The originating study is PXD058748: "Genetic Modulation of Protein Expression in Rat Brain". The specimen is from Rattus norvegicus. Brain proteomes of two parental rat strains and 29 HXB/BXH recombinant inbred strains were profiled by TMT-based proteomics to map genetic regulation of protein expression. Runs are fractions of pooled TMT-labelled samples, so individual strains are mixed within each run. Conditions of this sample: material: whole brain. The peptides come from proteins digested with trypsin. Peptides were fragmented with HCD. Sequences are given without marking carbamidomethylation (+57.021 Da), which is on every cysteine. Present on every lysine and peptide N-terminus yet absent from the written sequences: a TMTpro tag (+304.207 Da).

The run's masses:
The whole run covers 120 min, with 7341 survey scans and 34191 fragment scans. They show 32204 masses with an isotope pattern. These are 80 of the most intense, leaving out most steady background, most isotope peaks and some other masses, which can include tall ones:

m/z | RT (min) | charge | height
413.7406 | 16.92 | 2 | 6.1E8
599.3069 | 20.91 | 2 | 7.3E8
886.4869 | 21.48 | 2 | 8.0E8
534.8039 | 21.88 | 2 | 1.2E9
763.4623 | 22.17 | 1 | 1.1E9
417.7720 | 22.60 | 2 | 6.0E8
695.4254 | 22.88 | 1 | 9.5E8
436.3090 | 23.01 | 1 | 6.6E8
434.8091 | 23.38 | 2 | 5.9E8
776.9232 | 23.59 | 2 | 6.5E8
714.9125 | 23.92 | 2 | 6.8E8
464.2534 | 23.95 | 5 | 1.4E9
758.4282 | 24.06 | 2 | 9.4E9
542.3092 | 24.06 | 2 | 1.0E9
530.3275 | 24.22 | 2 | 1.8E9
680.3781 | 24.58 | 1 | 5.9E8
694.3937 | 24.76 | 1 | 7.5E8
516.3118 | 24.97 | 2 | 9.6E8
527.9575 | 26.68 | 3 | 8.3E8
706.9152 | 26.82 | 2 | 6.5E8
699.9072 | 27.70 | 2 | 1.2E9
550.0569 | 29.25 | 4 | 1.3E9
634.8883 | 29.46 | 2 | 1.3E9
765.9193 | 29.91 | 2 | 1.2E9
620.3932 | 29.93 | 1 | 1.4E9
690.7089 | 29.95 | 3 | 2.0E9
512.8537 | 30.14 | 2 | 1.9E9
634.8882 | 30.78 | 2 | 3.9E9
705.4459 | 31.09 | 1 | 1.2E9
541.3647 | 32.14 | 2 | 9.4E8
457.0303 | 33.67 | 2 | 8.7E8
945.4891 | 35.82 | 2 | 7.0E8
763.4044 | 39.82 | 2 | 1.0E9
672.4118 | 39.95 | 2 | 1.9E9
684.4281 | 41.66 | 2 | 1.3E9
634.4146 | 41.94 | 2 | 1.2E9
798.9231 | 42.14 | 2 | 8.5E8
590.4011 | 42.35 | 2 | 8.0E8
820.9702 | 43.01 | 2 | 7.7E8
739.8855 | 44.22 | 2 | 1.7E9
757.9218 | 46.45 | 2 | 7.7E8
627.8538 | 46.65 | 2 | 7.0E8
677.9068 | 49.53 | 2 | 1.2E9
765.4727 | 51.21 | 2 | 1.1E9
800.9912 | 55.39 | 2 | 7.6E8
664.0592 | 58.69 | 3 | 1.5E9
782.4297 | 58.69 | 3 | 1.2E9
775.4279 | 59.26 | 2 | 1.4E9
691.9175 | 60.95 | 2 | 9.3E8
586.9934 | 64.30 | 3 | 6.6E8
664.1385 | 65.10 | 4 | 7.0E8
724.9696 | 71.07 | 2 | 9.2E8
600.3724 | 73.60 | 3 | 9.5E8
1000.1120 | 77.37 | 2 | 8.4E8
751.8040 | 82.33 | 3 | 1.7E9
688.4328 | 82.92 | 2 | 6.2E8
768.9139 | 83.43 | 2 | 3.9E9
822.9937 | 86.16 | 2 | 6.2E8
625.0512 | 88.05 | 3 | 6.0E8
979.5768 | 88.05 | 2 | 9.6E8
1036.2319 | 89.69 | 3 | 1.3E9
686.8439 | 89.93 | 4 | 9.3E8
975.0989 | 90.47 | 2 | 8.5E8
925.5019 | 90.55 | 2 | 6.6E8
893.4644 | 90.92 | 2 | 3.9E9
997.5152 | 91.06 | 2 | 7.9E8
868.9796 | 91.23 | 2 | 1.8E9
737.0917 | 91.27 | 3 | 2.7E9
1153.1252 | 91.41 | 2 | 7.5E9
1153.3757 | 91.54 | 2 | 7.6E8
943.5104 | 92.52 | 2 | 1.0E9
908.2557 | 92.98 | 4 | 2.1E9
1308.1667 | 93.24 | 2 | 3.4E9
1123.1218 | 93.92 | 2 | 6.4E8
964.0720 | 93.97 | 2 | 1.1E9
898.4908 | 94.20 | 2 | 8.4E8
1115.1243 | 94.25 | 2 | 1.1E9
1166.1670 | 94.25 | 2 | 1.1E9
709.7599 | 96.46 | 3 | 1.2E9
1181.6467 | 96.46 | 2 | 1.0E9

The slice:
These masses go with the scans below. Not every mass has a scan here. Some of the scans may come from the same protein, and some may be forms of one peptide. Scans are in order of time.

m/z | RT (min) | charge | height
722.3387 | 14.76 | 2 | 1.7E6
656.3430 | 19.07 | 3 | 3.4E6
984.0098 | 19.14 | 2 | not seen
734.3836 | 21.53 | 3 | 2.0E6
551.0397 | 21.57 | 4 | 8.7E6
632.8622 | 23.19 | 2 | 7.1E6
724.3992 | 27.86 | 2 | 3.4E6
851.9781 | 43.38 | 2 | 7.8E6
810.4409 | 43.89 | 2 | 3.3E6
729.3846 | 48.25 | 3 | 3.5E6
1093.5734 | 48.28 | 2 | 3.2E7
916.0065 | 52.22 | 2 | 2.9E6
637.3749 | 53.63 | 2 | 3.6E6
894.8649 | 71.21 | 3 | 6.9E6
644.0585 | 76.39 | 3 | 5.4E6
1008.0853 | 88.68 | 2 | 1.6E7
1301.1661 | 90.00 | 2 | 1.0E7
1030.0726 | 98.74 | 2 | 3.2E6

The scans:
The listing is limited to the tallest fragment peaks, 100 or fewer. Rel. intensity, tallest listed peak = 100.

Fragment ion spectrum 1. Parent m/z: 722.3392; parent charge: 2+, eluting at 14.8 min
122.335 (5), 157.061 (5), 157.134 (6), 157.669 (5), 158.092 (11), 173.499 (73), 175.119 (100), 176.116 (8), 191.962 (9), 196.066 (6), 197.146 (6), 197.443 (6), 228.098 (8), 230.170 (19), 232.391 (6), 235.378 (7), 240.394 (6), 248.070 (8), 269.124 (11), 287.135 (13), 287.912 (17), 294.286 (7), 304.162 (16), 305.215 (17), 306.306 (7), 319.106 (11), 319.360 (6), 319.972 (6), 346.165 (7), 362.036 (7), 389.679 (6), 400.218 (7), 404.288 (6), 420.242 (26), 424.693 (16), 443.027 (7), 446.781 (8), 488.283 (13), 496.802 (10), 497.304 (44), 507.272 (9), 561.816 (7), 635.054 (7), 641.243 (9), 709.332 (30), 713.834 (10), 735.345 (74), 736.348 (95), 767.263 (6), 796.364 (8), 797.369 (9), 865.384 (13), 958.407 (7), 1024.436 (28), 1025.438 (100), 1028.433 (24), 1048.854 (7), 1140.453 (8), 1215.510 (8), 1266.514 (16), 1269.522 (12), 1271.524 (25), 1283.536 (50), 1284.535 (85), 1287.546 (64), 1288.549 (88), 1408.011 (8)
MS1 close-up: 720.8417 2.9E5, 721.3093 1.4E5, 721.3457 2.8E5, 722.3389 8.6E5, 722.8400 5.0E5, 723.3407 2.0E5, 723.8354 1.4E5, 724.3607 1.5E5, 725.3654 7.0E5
Ion assignments: [(158.092, "y1-NH3"), (175.119, "y1"), (287.135, "y2-NH3"), (304.162, "y2"), (305.215, "intact tag"), (319.106, "int(SCA)"), (400.218, "y3-NH3"), (420.242, "b1"), (488.283, "y4"), (507.272, "b2"), (709.332, "b4"), (735.345, "y6"), (796.364, "b5"), (1024.436, "y9")]
Candidate: DSSDSCAIER - 99%

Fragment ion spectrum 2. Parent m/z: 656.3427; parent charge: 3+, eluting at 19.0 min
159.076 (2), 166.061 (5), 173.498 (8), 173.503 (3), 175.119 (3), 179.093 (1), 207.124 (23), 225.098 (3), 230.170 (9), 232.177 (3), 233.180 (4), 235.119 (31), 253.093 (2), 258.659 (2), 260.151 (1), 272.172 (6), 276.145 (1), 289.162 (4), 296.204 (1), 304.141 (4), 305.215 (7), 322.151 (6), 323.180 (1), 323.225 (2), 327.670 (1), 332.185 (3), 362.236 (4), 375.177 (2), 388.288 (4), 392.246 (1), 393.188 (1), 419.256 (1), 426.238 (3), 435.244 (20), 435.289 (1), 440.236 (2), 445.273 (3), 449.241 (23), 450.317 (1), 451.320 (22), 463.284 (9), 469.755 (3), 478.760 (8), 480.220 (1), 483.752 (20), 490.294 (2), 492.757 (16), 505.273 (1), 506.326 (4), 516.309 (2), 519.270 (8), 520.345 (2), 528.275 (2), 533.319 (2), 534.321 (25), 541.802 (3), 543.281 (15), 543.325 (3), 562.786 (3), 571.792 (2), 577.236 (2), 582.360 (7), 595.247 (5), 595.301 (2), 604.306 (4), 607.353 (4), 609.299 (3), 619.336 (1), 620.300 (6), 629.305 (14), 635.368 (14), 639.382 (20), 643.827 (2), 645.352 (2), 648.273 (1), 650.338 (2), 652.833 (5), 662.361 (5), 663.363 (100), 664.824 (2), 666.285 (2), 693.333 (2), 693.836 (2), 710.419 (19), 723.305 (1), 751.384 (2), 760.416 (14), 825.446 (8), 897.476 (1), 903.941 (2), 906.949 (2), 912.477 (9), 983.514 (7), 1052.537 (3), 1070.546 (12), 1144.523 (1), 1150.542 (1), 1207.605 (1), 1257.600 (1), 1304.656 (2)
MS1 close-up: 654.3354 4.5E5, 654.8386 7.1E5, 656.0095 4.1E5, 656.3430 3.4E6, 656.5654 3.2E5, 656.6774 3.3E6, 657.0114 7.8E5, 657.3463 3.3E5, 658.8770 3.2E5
Ion assignments: [(159.076, "int(SA)"), (207.124, "int(PH-CO)"), (225.098, "int(HS)"), (235.119, "int(PH)"), (304.141, "int(PHS-H2O)"), (305.215, "intact tag"), (322.151, "int(PHS)"), (362.236, "b1"), (393.188, "int(PHSA)"), (435.289, "a2"), (440.236, "b6-H2O++"), (445.273, "b2-H2O"), (449.241, "b6++"), (451.320, "y1"), (463.284, "b2"), (480.220, "int(PHSAS)"), (483.752, "b7-H2O++"), (492.757, "b7++"), (506.326, "a3"), (516.309, "b3-H2O"), (519.270, "b8-H2O++"), (528.275, "b8++"), (534.321, "b3"), (562.786, "b9-H2O++"), (571.792, "b9++"), (582.360, "y2"), (595.247, "int(PHSASD)"), (595.301, "y9-H2O++"), (604.306, "y9++"), (620.300, "b10-H2O++"), (629.305, "b10++"), (635.368, "a4"), (639.382, "y3"), (643.827, "y10-H2O++"), (645.352, "b4-H2O"), (650.338, "prec-H2O+++"), (652.833, "y10++"), (663.363, "b4"), (664.824, "b11++"), (693.333, "b12++"), (693.836, "b12++ isotope"), (710.419, "y4"), (760.416, "b5"), (825.446, "y5"), (897.476, "b6"), (912.477, "y6"), (983.514, "y7"), (1052.537, "y8-H2O"), (1070.546, "y8"), (1207.605, "y9"), (1257.600, "b10"), (1304.656, "y10")]
Candidate: GTAEPHSASDAGMK - 99%

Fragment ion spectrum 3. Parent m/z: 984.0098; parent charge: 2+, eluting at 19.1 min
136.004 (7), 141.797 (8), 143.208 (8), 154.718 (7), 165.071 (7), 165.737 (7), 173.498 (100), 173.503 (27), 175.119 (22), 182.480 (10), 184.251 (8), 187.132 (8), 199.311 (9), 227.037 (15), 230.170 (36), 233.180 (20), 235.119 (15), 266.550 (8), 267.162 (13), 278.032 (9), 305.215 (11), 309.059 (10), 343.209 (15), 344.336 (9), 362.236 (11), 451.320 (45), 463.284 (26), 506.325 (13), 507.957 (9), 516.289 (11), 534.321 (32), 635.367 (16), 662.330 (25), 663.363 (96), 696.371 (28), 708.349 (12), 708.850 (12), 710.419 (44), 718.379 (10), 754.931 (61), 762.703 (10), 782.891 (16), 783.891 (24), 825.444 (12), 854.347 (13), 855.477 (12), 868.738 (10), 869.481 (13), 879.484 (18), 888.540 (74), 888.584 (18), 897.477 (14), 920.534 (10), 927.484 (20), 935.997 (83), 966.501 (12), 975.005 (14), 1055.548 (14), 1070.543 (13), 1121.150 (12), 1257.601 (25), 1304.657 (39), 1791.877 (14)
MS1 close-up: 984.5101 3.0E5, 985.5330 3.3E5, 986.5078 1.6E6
The same neutral mass as scan 2, at another charge and at about the same time. Shared peaks include that scan's b4, b6, b10, y1, y4, y5, y8 and y10.
Ion assignments: [(305.215, "intact tag"), (362.236, "b1"), (451.320, "y1"), (463.284, "b2"), (506.325, "a3"), (534.321, "b3"), (635.367, "a4"), (663.363, "b4"), (708.349, "y11-H2O++"), (708.850, "y11-H2O++ isotope"), (710.419, "y4"), (825.444, "y5"), (869.481, "a6"), (897.477, "b6"), (966.501, "b7-H2O"), (975.005, "prec-H2O++"), (1055.548, "b8"), (1070.543, "y8"), (1257.601, "b10"), (1304.657, "y10")]
Candidate: GTAEPHSASDAGMK - 99%

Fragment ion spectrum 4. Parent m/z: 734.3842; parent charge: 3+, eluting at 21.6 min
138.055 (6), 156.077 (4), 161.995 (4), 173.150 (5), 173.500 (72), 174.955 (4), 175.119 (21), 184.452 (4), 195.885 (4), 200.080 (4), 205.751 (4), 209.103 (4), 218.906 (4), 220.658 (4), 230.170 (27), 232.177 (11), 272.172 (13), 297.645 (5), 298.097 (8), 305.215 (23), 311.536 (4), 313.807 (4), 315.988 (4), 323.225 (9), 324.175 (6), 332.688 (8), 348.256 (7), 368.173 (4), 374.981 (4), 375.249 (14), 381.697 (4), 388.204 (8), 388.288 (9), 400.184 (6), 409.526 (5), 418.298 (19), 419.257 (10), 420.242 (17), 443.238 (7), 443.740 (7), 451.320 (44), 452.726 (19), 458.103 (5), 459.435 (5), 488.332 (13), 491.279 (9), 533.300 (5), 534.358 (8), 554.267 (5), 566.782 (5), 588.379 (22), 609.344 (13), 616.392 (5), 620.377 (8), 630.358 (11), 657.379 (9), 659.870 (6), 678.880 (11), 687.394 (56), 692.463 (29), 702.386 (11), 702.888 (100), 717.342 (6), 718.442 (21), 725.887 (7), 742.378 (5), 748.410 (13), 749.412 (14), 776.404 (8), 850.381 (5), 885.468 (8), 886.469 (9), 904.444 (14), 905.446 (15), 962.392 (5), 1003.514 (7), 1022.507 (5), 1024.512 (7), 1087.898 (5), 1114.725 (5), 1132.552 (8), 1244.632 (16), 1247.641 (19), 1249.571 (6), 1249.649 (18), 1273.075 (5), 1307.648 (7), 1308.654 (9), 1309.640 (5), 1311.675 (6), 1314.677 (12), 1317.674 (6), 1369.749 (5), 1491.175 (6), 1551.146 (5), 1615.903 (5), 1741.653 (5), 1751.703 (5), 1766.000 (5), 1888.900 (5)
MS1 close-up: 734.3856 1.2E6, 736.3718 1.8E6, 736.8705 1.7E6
Ion assignments: [(305.215, "intact tag"), (419.257, "b1"), (443.238, "y4++"), (443.740, "y4++ isotope"), (451.320, "y1"), (533.300, "b3"), (588.379, "y2"), (748.410, "y3"), (885.468, "y4"), (886.469, "y4 isotope"), (904.444, "b6"), (905.446, "b6 isotope"), (1003.514, "b7"), (1132.552, "b8")]
Candidate: NGGNQEVEIAHCHK - 90%

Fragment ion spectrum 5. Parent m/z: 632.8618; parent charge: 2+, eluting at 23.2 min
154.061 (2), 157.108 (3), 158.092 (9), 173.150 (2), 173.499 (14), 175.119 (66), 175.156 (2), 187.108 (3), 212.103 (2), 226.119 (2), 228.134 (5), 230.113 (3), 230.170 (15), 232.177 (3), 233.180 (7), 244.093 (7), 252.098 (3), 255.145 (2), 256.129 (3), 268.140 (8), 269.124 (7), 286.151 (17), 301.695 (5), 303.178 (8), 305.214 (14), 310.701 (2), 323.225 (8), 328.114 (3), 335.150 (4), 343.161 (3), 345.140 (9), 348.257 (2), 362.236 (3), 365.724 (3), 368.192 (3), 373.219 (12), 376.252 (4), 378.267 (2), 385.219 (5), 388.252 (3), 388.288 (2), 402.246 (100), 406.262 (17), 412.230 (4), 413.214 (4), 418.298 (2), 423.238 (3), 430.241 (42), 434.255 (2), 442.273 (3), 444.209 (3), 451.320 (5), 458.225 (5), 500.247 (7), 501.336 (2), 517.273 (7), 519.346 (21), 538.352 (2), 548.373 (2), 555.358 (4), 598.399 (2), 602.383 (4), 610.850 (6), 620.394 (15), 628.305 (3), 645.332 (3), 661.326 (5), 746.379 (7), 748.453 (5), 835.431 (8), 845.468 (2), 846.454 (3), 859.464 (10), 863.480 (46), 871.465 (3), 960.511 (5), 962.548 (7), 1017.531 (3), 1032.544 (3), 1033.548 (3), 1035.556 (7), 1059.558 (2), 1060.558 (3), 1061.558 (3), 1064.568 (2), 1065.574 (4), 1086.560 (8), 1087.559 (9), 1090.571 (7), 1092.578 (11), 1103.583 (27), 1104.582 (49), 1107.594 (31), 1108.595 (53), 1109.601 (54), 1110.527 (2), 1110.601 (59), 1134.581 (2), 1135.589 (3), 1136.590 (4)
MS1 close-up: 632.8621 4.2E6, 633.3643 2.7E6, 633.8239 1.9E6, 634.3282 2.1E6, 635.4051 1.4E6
Ion assignments: [(157.108, "y1-H2O"), (158.092, "y1-NH3"), (175.119, "y1"), (305.214, "intact tag"), (343.161, "int(DNI)"), (345.140, "int(TQD)"), (378.267, "a1"), (385.219, "y3-NH3"), (402.246, "y3"), (406.262, "b1"), (458.225, "int(LTQD)"), (500.247, "y4-NH3"), (501.336, "b2-H2O"), (517.273, "y4"), (519.346, "b2"), (602.383, "b3-H2O"), (620.394, "b3"), (628.305, "y5-NH3"), (645.332, "y5"), (746.379, "y6"), (748.453, "b4"), (845.468, "b5-H2O"), (846.454, "b5-NH3"), (859.464, "y7"), (863.480, "b5")]
Candidate: TLTQDNIR - 99%

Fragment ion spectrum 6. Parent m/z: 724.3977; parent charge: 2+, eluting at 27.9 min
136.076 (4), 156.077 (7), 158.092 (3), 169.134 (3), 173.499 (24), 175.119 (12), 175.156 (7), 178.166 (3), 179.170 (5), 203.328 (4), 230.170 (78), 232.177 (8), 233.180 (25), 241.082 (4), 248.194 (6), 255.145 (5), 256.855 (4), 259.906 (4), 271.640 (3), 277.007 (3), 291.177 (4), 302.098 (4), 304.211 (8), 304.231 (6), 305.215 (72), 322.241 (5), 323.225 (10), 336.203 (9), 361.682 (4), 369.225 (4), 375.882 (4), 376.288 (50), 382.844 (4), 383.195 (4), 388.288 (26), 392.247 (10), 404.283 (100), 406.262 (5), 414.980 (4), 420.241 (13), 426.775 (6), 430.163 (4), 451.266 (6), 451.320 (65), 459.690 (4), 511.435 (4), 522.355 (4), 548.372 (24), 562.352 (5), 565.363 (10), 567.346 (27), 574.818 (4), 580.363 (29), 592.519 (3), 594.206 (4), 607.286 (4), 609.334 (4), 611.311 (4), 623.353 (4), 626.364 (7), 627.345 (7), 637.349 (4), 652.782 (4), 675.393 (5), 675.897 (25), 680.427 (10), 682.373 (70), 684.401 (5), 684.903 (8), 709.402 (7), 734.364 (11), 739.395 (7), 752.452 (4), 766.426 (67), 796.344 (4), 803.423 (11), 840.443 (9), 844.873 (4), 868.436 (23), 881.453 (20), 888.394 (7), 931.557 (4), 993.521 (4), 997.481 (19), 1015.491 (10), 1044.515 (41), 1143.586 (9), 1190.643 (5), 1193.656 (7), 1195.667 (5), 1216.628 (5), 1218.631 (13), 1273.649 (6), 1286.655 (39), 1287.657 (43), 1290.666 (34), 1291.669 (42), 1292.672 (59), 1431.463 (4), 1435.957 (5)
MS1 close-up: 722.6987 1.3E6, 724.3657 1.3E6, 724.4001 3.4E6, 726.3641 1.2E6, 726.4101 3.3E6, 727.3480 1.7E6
Ion assignments: [(136.076, "Y immonium"), (302.098, "int(DGE)"), (305.215, "intact tag"), (376.288, "a1"), (404.283, "b1"), (451.320, "y1"), (562.352, "y2-H2O"), (567.346, "b2"), (580.363, "y2"), (682.373, "b3"), (709.402, "y3"), (739.395, "b4"), (766.426, "y4"), (840.443, "a5"), (868.436, "b5"), (881.453, "y5"), (997.481, "b6"), (1044.515, "y6")]
Candidate: VYDGEEK - 99%

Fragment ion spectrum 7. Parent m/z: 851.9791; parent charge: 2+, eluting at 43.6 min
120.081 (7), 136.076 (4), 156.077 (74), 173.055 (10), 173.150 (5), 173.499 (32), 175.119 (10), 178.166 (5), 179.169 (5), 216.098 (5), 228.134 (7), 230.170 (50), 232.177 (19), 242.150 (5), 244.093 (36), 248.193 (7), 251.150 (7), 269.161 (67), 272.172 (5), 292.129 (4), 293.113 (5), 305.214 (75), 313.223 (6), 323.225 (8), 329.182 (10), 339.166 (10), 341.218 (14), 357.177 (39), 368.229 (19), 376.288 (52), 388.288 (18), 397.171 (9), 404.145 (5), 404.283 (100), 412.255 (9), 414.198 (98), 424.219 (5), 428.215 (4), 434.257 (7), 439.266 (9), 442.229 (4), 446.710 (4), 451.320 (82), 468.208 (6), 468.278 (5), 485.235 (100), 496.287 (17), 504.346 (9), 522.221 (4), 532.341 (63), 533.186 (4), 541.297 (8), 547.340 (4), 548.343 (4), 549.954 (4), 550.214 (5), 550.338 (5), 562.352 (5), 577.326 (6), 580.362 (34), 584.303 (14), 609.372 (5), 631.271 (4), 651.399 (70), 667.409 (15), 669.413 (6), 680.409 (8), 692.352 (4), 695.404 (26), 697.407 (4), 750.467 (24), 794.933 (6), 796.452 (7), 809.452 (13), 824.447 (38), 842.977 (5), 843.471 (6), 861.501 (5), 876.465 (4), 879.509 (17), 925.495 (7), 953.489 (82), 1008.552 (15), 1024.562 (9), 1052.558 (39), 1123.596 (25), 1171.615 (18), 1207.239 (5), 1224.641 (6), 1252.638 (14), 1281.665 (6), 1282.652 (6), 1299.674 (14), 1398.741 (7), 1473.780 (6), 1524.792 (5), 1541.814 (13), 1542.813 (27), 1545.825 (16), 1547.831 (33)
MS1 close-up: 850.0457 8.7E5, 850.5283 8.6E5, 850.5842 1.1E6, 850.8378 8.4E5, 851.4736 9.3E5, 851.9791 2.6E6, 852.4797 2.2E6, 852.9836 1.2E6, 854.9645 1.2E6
Ion assignments: [(136.076, "Y immonium"), (292.129, "int(QY)"), (293.113, "int(YE)"), (305.214, "intact tag"), (376.288, "a1"), (404.283, "b1"), (451.320, "y1"), (504.346, "a2"), (532.341, "b2"), (550.214, "int(QYEE)"), (562.352, "y2-H2O"), (580.362, "y2"), (651.399, "y3"), (667.409, "a3"), (695.404, "b3"), (750.467, "y4"), (796.452, "a4"), (824.447, "b4"), (842.977, "prec-H2O++"), (843.471, "prec-NH3++"), (861.501, "y5-H2O"), (879.509, "y5"), (925.495, "a5"), (953.489, "b5"), (1008.552, "y6"), (1024.562, "a6"), (1052.558, "b6"), (1123.596, "b7"), (1171.615, "y7"), (1224.641, "a8"), (1252.638, "b8"), (1281.665, "y8-H2O"), (1282.652, "y8-NH3"), (1299.674, "y8")]
Candidate: VQYEEVAEK - 99%

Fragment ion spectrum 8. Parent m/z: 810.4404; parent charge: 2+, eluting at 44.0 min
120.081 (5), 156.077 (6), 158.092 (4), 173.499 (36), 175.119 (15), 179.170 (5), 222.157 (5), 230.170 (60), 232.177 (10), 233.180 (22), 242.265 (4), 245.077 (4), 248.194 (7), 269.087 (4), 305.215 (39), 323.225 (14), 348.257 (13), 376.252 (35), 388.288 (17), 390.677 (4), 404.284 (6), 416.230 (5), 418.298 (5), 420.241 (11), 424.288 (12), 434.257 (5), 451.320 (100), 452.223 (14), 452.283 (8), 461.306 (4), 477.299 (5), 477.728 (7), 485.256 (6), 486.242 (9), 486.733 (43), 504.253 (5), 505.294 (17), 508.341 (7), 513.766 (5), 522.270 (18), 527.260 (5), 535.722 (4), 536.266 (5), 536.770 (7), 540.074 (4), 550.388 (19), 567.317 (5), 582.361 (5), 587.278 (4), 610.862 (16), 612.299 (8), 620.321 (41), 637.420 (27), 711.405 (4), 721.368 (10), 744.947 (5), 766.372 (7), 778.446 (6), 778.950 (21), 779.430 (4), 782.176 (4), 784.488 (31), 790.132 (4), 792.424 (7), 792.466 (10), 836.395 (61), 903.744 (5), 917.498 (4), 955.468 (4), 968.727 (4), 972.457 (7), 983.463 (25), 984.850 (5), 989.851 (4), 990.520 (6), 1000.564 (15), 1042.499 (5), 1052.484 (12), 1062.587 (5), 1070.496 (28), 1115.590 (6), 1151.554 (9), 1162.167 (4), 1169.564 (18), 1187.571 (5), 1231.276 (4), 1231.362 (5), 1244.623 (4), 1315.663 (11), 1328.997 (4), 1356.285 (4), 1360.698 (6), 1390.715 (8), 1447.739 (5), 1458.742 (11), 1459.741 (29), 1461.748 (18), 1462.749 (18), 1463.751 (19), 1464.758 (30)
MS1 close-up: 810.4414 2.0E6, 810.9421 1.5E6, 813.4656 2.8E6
Ion assignments: [(120.081, "F immonium"), (305.215, "intact tag"), (348.257, "a1"), (376.252, "b1"), (451.320, "y1"), (477.299, "a2"), (505.294, "b2"), (550.388, "y2"), (620.321, "b3"), (637.420, "y3"), (721.368, "b4"), (784.488, "y4"), (836.395, "b5"), (955.468, "a6"), (983.463, "b6"), (1000.564, "y6"), (1042.499, "a7"), (1052.484, "b7-H2O"), (1070.496, "b7"), (1115.590, "y7"), (1151.554, "b8-H2O"), (1169.564, "b8"), (1244.623, "y8")]
Candidate: AEDTDFSVK - 99%

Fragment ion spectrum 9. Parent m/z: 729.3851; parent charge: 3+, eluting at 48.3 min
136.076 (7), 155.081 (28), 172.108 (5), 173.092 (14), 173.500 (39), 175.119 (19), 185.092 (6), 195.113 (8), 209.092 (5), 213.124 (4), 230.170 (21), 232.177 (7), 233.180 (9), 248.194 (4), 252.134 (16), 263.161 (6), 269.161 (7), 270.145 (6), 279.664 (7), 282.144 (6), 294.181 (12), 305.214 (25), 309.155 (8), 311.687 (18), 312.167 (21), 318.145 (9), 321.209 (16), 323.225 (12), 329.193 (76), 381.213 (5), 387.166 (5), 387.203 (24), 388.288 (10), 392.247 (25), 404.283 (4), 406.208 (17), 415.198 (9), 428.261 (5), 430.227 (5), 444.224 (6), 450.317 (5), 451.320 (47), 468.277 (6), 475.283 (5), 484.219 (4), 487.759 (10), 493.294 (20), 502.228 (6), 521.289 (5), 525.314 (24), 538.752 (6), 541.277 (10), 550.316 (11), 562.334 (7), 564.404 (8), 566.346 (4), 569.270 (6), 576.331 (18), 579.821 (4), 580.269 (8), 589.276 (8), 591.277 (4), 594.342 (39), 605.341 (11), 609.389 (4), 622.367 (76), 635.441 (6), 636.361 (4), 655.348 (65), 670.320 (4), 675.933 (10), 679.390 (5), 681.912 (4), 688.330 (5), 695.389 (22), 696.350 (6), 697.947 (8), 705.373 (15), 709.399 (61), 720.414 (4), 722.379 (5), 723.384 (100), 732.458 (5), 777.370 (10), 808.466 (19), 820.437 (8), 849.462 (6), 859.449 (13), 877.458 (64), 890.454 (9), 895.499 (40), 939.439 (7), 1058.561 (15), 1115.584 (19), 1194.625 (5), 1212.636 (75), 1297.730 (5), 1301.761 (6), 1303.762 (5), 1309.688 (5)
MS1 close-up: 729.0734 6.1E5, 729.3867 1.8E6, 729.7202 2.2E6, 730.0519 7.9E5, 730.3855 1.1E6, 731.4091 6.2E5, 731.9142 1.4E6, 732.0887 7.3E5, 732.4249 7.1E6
Ion assignments: [(136.076, "Y immonium"), (155.081, "int(PG)"), (175.119, "y1"), (185.092, "int(SP)"), (195.113, "int(PP)"), (252.134, "int(PGP)"), (263.161, "y5++"), (282.144, "int(SPP)"), (294.181, "int(PPV)"), (305.214, "intact tag"), (309.155, "int(GPPG)"), (311.687, "y6++"), (312.167, "y3-NH3"), (318.145, "int(PGY)"), (329.193, "y3"), (381.213, "int(VSPP)"), (392.247, "b1"), (406.208, "int(PGPPG)"), (415.198, "int(PPGY)"), (428.261, "y4"), (475.283, "b2-H2O"), (493.294, "b2"), (502.228, "int(PPGYS)"), (525.314, "y5"), (566.346, "a3"), (569.270, "int(PGPPGY)"), (576.331, "b3-H2O"), (591.277, "int(PGYSVS)"), (594.342, "b3"), (605.341, "y6-NH3"), (622.367, "y6"), (655.348, "y13++"), (695.389, "a4"), (705.373, "b4-H2O"), (709.399, "y7"), (723.384, "b4"), (808.466, "y8"), (820.437, "b5"), (849.462, "a6"), (859.449, "b6-H2O"), (877.458, "b6"), (895.499, "y9"), (1058.561, "y10"), (1115.584, "y11"), (1194.625, "y12-H2O"), (1212.636, "y12"), (1309.688, "y13")]
Candidate: STTEPGPPGYSVSPPVPGR - 99%

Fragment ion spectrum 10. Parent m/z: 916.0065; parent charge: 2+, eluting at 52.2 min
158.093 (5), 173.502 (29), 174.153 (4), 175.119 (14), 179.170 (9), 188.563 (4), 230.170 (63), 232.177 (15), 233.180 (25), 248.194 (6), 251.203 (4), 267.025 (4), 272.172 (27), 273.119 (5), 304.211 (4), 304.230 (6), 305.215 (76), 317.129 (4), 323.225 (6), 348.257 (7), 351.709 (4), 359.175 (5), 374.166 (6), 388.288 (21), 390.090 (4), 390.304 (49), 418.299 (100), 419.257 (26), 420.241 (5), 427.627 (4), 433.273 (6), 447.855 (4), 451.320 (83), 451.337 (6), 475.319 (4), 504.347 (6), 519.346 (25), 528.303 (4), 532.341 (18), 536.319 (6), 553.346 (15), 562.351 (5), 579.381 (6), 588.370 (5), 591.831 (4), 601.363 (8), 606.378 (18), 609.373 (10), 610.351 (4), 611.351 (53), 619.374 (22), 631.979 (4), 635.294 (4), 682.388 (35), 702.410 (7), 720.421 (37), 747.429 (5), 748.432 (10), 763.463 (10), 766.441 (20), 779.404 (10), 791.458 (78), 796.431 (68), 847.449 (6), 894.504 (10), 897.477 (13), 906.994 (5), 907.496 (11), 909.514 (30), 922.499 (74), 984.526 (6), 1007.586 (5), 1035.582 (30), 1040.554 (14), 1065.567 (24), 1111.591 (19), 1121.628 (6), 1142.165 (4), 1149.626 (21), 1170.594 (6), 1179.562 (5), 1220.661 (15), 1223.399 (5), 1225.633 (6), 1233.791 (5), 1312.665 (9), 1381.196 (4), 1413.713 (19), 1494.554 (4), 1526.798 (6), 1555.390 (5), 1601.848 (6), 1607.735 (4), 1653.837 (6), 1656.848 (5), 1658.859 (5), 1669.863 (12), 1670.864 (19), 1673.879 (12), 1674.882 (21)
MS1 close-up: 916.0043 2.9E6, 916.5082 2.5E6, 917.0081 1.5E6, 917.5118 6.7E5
Ion assignments: [(273.119, "int(SNA)"), (305.215, "intact tag"), (317.129, "int(NAM)"), (359.175, "int(MIN)"), (374.166, "int(TSNA)"), (390.304, "a1"), (418.299, "b1"), (451.320, "y1"), (519.346, "b2"), (588.370, "b3-H2O"), (606.378, "b3"), (611.351, "y2"), (682.388, "y3"), (702.410, "b4-H2O"), (720.421, "b4"), (763.463, "a5"), (779.404, "y4-NH3"), (791.458, "b5"), (796.431, "y4"), (894.504, "a6"), (906.994, "prec-H2O++"), (907.496, "prec-NH3++"), (909.514, "y5"), (922.499, "b6"), (1007.586, "a7"), (1035.582, "b7"), (1040.554, "y6"), (1111.591, "y7"), (1121.628, "a8"), (1149.626, "b8"), (1220.661, "b9"), (1225.633, "y8"), (1312.665, "y9"), (1413.713, "y10")]
Candidate: ITSNAMINACK - 99%

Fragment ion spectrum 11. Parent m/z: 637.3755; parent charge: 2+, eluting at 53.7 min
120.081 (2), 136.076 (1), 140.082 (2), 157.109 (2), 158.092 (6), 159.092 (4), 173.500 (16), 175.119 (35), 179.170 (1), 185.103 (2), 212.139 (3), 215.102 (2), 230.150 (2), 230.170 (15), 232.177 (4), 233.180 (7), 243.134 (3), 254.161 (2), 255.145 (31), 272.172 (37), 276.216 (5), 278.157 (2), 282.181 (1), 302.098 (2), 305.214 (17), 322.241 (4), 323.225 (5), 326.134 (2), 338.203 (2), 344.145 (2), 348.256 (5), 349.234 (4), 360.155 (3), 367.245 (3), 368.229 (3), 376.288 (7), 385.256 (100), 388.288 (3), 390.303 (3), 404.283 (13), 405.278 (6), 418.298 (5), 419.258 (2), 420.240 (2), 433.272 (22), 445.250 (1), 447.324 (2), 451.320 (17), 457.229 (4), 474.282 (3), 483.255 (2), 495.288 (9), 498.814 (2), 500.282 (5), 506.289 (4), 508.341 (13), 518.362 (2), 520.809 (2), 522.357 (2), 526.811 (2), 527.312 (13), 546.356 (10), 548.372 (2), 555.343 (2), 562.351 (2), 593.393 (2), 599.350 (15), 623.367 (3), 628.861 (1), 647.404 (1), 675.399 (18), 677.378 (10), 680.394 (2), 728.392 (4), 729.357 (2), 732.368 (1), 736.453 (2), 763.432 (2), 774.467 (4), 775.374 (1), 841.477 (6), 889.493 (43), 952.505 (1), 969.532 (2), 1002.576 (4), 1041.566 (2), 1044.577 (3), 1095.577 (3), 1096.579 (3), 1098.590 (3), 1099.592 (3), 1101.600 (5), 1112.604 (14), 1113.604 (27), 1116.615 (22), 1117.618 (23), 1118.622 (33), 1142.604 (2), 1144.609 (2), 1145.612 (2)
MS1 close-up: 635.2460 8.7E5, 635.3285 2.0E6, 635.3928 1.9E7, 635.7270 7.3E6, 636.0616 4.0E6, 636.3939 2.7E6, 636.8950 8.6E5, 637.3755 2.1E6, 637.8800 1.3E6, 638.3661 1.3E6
Ion assignments: [(157.109, "y1-H2O"), (158.092, "y1-NH3"), (175.119, "y1"), (215.102, "int(VD)"), (243.134, "int(IE)"), (254.161, "y2-H2O"), (255.145, "y2-NH3"), (272.172, "y2"), (305.214, "intact tag"), (326.134, "int(EVD-H2O)"), (344.145, "int(EVD)"), (367.245, "y3-H2O"), (368.229, "y3-NH3"), (385.256, "y3"), (405.278, "a1"), (433.272, "b1"), (457.229, "int(IEVD)"), (483.255, "y4-NH3"), (500.282, "y4"), (518.362, "a2"), (546.356, "b2"), (599.350, "y5"), (628.861, "prec-NH3++"), (647.404, "a3"), (675.399, "b3"), (728.392, "y6"), (774.467, "b4"), (841.477, "y7"), (889.493, "b5"), (1002.576, "b6")]
Candidate: QIEVDIPR - 99%

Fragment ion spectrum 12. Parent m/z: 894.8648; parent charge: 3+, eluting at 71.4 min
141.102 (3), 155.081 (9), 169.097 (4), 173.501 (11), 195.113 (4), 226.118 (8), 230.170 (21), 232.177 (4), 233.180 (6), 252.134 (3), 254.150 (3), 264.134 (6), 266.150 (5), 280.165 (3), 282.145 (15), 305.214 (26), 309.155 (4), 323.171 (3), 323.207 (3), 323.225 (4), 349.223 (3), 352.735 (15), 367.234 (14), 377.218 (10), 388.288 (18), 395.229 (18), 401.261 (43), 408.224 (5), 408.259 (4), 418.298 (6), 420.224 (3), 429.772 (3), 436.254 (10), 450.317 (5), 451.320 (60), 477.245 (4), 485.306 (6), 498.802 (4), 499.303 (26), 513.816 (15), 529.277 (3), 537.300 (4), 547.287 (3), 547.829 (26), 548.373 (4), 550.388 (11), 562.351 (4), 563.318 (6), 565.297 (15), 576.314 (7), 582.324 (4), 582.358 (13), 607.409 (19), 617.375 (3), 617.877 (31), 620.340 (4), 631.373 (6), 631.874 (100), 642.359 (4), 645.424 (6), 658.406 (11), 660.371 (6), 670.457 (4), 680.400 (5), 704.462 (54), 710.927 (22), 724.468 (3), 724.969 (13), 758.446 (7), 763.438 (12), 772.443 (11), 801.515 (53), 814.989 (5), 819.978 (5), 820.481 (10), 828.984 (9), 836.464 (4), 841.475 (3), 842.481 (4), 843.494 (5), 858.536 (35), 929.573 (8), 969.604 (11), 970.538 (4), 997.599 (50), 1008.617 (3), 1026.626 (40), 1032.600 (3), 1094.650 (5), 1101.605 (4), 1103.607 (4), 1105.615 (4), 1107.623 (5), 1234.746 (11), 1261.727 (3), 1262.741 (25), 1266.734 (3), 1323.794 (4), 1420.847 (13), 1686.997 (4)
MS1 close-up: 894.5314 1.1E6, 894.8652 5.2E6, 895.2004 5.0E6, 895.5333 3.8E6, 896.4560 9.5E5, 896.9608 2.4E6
Ion assignments: [(141.102, "int(PA-CO)"), (155.081, "int(GP)"), (169.097, "int(PA)"), (195.113, "int(PP)"), (226.118, "int(PAG)"), (252.134, "int(GPP)"), (254.150, "int(PGV)"), (264.134, "int(PPS-H2O)"), (266.150, "int(PPA)"), (282.145, "int(PPS)"), (305.214, "intact tag"), (309.155, "int(GPPG)"), (323.171, "int(PAGP)"), (352.735, "y4++"), (395.229, "int(PPSL)"), (401.261, "y5++"), (408.259, "a1"), (420.224, "int(PAGPP)"), (429.772, "y6++"), (436.254, "b1"), (451.320, "y1"), (477.245, "int(PAGPPG)"), (499.303, "b3++"), (513.816, "y8++"), (537.300, "a2"), (547.287, "b2-H2O"), (547.829, "b4++"), (550.388, "y2"), (562.351, "int(EK)"), (563.318, "int(PAPPSL)"), (565.297, "b2"), (607.409, "y3"), (631.874, "b6++"), (680.400, "b7++"), (704.462, "y4"), (710.927, "y12++"), (763.438, "b9-H2O++"), (772.443, "b9++"), (801.515, "y5"), (819.978, "b10-H2O++"), (828.984, "b10++"), (843.494, "y15++"), (858.536, "y6"), (929.573, "y7"), (969.604, "a3"), (997.599, "b3"), (1026.626, "y8"), (1094.650, "b4"), (1107.623, "b17-H2O++"), (1234.746, "a6"), (1262.741, "b6"), (1323.794, "y11"), (1420.847, "y12")]
Candidate: MEKPPAPPSLPAGPPGVK - 99%

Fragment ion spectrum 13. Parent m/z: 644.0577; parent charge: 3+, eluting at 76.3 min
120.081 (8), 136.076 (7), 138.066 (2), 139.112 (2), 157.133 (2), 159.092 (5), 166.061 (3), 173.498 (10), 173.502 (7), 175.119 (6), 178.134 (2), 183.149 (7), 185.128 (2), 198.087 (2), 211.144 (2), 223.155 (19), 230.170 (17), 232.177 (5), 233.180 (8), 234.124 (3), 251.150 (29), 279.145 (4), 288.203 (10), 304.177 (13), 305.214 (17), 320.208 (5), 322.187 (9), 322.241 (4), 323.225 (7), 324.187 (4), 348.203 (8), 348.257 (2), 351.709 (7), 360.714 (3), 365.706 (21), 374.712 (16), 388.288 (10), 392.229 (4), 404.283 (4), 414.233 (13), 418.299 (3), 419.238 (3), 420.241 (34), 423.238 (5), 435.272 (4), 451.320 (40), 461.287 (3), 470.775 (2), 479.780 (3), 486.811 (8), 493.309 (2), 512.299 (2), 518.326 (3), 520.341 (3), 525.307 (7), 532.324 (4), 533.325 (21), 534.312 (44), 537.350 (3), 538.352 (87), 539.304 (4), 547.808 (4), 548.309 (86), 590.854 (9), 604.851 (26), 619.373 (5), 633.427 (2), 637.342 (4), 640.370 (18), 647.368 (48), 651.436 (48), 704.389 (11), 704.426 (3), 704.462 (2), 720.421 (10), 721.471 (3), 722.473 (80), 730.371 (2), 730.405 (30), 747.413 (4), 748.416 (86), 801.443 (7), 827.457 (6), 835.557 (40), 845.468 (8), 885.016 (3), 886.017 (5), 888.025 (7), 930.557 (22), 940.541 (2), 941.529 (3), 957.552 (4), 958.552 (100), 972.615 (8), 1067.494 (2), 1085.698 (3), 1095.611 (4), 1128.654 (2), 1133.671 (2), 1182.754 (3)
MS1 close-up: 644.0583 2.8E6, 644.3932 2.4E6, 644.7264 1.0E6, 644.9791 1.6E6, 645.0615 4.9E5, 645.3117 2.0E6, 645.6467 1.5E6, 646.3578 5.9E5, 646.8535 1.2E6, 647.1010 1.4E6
Ion assignments: [(157.133, "int(LA-CO)"), (183.149, "int(PL-CO)"), (185.128, "int(LA)"), (211.144, "int(PL)"), (223.155, "int(LH-CO)"), (251.150, "int(LH)"), (305.214, "intact tag"), (322.187, "int(HLA)"), (348.203, "int(PLH)"), (420.241, "b1"), (435.272, "int(LHLA)"), (451.320, "y1"), (461.287, "int(PLHL)"), (486.811, "y6++"), (520.341, "y2-H2O"), (532.324, "int(PLHLA)"), (533.325, "b2"), (538.352, "y2"), (539.304, "b7-H2O++"), (548.309, "b7++"), (604.851, "b8++"), (619.373, "a3"), (633.427, "y3-H2O"), (640.370, "b9++"), (647.368, "b3"), (651.436, "y3"), (704.462, "y4-H2O"), (720.421, "a4"), (722.473, "y4"), (730.405, "b4-H2O"), (748.416, "b4"), (827.457, "b5-H2O"), (835.557, "y5"), (845.468, "b5"), (930.557, "a6"), (940.541, "b6-H2O"), (941.529, "b6-NH3"), (958.552, "b6"), (972.615, "y6"), (1085.698, "y7"), (1095.611, "b7"), (1182.754, "y8")]
Candidate: DLNTPLHLAISK - 99%

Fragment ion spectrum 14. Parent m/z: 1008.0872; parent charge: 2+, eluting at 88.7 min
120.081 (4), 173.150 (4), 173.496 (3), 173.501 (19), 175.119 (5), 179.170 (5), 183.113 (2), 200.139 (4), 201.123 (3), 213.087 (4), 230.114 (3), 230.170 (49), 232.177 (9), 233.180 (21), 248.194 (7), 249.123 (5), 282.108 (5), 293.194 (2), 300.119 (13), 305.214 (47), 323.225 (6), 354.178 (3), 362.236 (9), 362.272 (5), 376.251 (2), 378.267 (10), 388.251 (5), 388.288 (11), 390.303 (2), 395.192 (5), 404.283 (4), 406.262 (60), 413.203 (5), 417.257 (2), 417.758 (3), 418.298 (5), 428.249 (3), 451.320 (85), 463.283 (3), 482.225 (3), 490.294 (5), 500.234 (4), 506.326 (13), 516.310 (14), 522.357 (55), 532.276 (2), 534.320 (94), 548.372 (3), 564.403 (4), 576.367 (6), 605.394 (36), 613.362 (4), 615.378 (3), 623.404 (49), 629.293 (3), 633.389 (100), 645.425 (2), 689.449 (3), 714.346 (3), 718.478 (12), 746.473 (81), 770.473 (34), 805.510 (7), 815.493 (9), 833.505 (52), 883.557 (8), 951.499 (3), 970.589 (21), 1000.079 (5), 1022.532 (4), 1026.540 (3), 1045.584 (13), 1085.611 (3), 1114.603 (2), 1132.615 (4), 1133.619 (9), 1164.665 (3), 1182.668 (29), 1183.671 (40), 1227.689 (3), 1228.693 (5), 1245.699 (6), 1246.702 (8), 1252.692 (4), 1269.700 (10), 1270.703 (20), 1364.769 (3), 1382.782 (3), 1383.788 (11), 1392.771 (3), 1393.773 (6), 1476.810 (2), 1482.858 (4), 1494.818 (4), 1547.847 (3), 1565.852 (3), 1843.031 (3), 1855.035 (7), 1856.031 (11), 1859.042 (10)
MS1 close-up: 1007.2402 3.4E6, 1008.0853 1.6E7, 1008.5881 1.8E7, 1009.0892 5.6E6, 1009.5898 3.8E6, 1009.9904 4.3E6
Ion assignments: [(120.081, "F immonium"), (183.113, "int(LS-H2O)"), (201.123, "int(LS)"), (213.087, "int(PD)"), (249.123, "int(FT)"), (282.108, "int(SPD-H2O)"), (300.119, "int(SPD)"), (305.214, "intact tag"), (378.267, "a1"), (406.262, "b1"), (413.203, "int(LSPD)"), (428.249, "int(QVLS)"), (451.320, "y1"), (506.326, "a2"), (516.310, "b2-H2O"), (522.357, "y2"), (534.320, "b2"), (605.394, "a3"), (615.378, "b3-H2O"), (623.404, "y3"), (633.389, "b3"), (718.478, "a4"), (746.473, "b4"), (770.473, "y4"), (805.510, "a5"), (815.493, "b5-H2O"), (833.505, "b5"), (883.557, "y5"), (970.589, "y6"), (1045.584, "b7"), (1085.611, "y7"), (1114.603, "b8-H2O"), (1132.615, "b8"), (1164.665, "y8-H2O"), (1182.668, "y8"), (1183.671, "y8 isotope"), (1227.689, "b9-H2O"), (1245.699, "b9"), (1246.702, "b9 isotope"), (1269.700, "y9"), (1364.769, "y10-H2O"), (1382.782, "y10"), (1392.771, "b10"), (1393.773, "b10 isotope")]
Candidate: TQVLSPDSLFTAK - 99%

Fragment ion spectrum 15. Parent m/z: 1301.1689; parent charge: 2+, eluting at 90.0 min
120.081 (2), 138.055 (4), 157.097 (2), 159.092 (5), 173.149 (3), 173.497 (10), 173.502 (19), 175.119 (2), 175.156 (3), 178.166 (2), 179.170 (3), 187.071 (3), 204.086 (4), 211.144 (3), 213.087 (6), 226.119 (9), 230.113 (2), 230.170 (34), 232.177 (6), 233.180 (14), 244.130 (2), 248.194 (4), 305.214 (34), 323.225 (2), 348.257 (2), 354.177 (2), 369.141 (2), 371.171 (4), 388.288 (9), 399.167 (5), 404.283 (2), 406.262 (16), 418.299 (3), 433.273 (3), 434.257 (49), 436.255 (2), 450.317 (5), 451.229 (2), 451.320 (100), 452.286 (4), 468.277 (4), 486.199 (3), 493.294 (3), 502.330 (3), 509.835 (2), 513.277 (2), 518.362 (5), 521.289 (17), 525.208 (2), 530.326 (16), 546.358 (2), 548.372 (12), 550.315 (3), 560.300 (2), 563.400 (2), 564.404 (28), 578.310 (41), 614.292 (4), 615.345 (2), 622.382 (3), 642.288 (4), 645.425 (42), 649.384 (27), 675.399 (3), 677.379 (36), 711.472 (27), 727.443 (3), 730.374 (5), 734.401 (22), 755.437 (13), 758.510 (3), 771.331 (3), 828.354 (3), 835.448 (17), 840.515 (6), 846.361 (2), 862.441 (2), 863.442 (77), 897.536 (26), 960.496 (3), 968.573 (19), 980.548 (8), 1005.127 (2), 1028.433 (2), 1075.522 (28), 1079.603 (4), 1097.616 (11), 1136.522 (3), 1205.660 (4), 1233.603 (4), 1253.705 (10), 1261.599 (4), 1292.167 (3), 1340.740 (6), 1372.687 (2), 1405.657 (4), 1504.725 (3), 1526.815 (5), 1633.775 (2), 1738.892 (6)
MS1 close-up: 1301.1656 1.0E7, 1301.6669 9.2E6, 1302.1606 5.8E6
Ion assignments: [(120.081, "F immonium"), (157.097, "int(GV)"), (159.092, "W immonium"), (187.071, "int(GE)"), (213.087, "int(PD)"), (226.119, "int(SGV-H2O)"), (244.130, "int(SGV)"), (305.214, "intact tag"), (399.167, "int(PDW)"), (406.262, "a1"), (434.257, "b1"), (451.320, "y1"), (486.199, "int(PDWS)"), (493.294, "a2"), (521.289, "b2"), (550.315, "a3"), (560.300, "b3-H2O"), (564.404, "y2"), (578.310, "b3"), (642.288, "int(PDWSGV)"), (649.384, "a4"), (677.379, "b4"), (711.472, "y3"), (734.401, "b5"), (835.448, "a6"), (840.515, "y4"), (863.442, "b6"), (897.536, "y5"), (960.496, "b7"), (968.573, "y6"), (1075.522, "b8"), (1079.603, "y7-H2O"), (1097.616, "y7"), (1233.603, "a9"), (1253.705, "y9"), (1261.599, "b9"), (1292.167, "prec-H2O++"), (1340.740, "y10"), (1405.657, "b11"), (1504.725, "b12"), (1526.815, "y11"), (1633.775, "b13"), (1738.892, "y13")]
Candidate: ESGVGEPDWSGVEAGEFLK - 99%

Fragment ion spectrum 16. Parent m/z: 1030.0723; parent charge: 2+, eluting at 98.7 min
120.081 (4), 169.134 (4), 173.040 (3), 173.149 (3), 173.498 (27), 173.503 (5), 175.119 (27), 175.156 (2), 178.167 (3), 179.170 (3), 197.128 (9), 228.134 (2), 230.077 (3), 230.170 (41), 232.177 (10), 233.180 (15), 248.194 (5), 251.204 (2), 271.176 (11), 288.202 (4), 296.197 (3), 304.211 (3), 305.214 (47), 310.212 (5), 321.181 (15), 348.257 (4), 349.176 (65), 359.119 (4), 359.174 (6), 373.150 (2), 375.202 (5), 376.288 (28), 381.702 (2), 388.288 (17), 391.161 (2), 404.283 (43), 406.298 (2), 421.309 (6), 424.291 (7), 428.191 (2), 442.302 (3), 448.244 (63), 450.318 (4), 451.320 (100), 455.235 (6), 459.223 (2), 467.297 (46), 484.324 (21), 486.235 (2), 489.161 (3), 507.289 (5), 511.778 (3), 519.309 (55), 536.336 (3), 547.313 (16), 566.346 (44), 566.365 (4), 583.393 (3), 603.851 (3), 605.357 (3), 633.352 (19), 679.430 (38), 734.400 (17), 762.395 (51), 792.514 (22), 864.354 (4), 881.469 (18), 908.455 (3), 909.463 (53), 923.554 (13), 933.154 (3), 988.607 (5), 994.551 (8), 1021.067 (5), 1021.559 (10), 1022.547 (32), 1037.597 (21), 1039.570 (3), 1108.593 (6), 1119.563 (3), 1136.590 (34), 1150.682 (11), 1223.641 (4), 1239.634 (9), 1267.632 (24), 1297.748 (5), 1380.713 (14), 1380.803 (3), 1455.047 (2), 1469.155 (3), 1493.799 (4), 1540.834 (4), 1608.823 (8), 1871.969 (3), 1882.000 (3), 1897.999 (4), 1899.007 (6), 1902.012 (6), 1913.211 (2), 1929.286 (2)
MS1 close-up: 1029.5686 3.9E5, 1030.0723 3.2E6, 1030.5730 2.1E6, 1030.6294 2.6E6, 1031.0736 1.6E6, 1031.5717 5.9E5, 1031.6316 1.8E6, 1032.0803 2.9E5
Ion assignments: [(120.081, "F immonium"), (228.134, "int(LN)"), (230.077, "int(DN)"), (305.214, "intact tag"), (359.119, "int(DNE)"), (359.174, "int(LNM)"), (373.150, "int(NEF-H2O)"), (375.202, "int(FLN)"), (376.288, "a1"), (391.161, "int(NEF)"), (404.283, "b1"), (451.320, "y1"), (519.309, "b2"), (566.346, "y2"), (605.357, "a3"), (633.352, "b3"), (679.430, "y3"), (734.400, "a4"), (762.395, "b4"), (792.514, "y4"), (881.469, "a5"), (909.463, "b5"), (923.554, "y5"), (994.551, "a6"), (1021.067, "prec-H2O++"), (1021.559, "prec-NH3++"), (1022.547, "b6"), (1037.597, "y6"), (1108.593, "a7"), (1119.563, "b7-NH3"), (1136.590, "b7"), (1150.682, "y7"), (1239.634, "a8"), (1267.632, "b8"), (1297.748, "y8"), (1380.713, "b9"), (1493.799, "b10"), (1540.834, "y10"), (1608.823, "b11")]
Candidate: VDNEFLNMLLDK - 99%

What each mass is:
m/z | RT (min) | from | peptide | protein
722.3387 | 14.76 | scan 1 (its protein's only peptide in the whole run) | DSSDSCAIER | Tab3 (rests on one peptide)
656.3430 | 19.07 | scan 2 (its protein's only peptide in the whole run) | GTAEPHSASDAGMK | Abhd12 (rests on one peptide)
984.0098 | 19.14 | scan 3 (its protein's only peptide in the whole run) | GTAEPHSASDAGMK | Abhd12 (rests on one peptide)
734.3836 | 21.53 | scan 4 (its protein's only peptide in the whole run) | NGGNQEVEIAHCHK | Prkar2a (rests on one peptide)
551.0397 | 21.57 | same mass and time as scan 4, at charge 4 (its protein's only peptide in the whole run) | NGGNQEVEIAHCHK | Prkar2a (rests on one peptide)
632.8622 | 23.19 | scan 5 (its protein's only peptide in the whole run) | TLTQDNIR | Fa2h (rests on one peptide)
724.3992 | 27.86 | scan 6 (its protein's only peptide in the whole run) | VYDGEEK | Vps36 (rests on one peptide)
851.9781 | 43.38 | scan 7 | VQYEEVAEK | Vps52
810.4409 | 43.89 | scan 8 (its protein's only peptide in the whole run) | AEDTDFSVK | Chrna4 (rests on one peptide)
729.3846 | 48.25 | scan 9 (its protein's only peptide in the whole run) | STTEPGPPGYSVSPPVPGR | Hepacam (rests on one peptide)
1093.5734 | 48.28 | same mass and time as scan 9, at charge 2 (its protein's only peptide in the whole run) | STTEPGPPGYSVSPPVPGR | Hepacam (rests on one peptide)
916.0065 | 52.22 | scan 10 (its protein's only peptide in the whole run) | ITSNAMINACK | Osbp2 (rests on one peptide)
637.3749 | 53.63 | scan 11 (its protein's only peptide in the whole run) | QIEVDIPR | Tbck (rests on one peptide)
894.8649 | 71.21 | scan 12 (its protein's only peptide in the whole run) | MEKPPAPPSLPAGPPGVK | Sf3a2 (rests on one peptide)
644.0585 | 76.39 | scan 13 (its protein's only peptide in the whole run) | DLNTPLHLAISK | Uncharacterized protein RGD1561893_predicted (A6IP01) (rests on one peptide)
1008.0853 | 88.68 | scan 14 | TQVLSPDSLFTAK | Afdn
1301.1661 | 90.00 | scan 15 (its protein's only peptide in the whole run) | ESGVGEPDWSGVEAGEFLK | Tnks1bp1 (rests on one peptide)
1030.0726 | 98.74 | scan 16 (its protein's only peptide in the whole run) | VDNEFLNMLLDK | Sugp2 (rests on one peptide)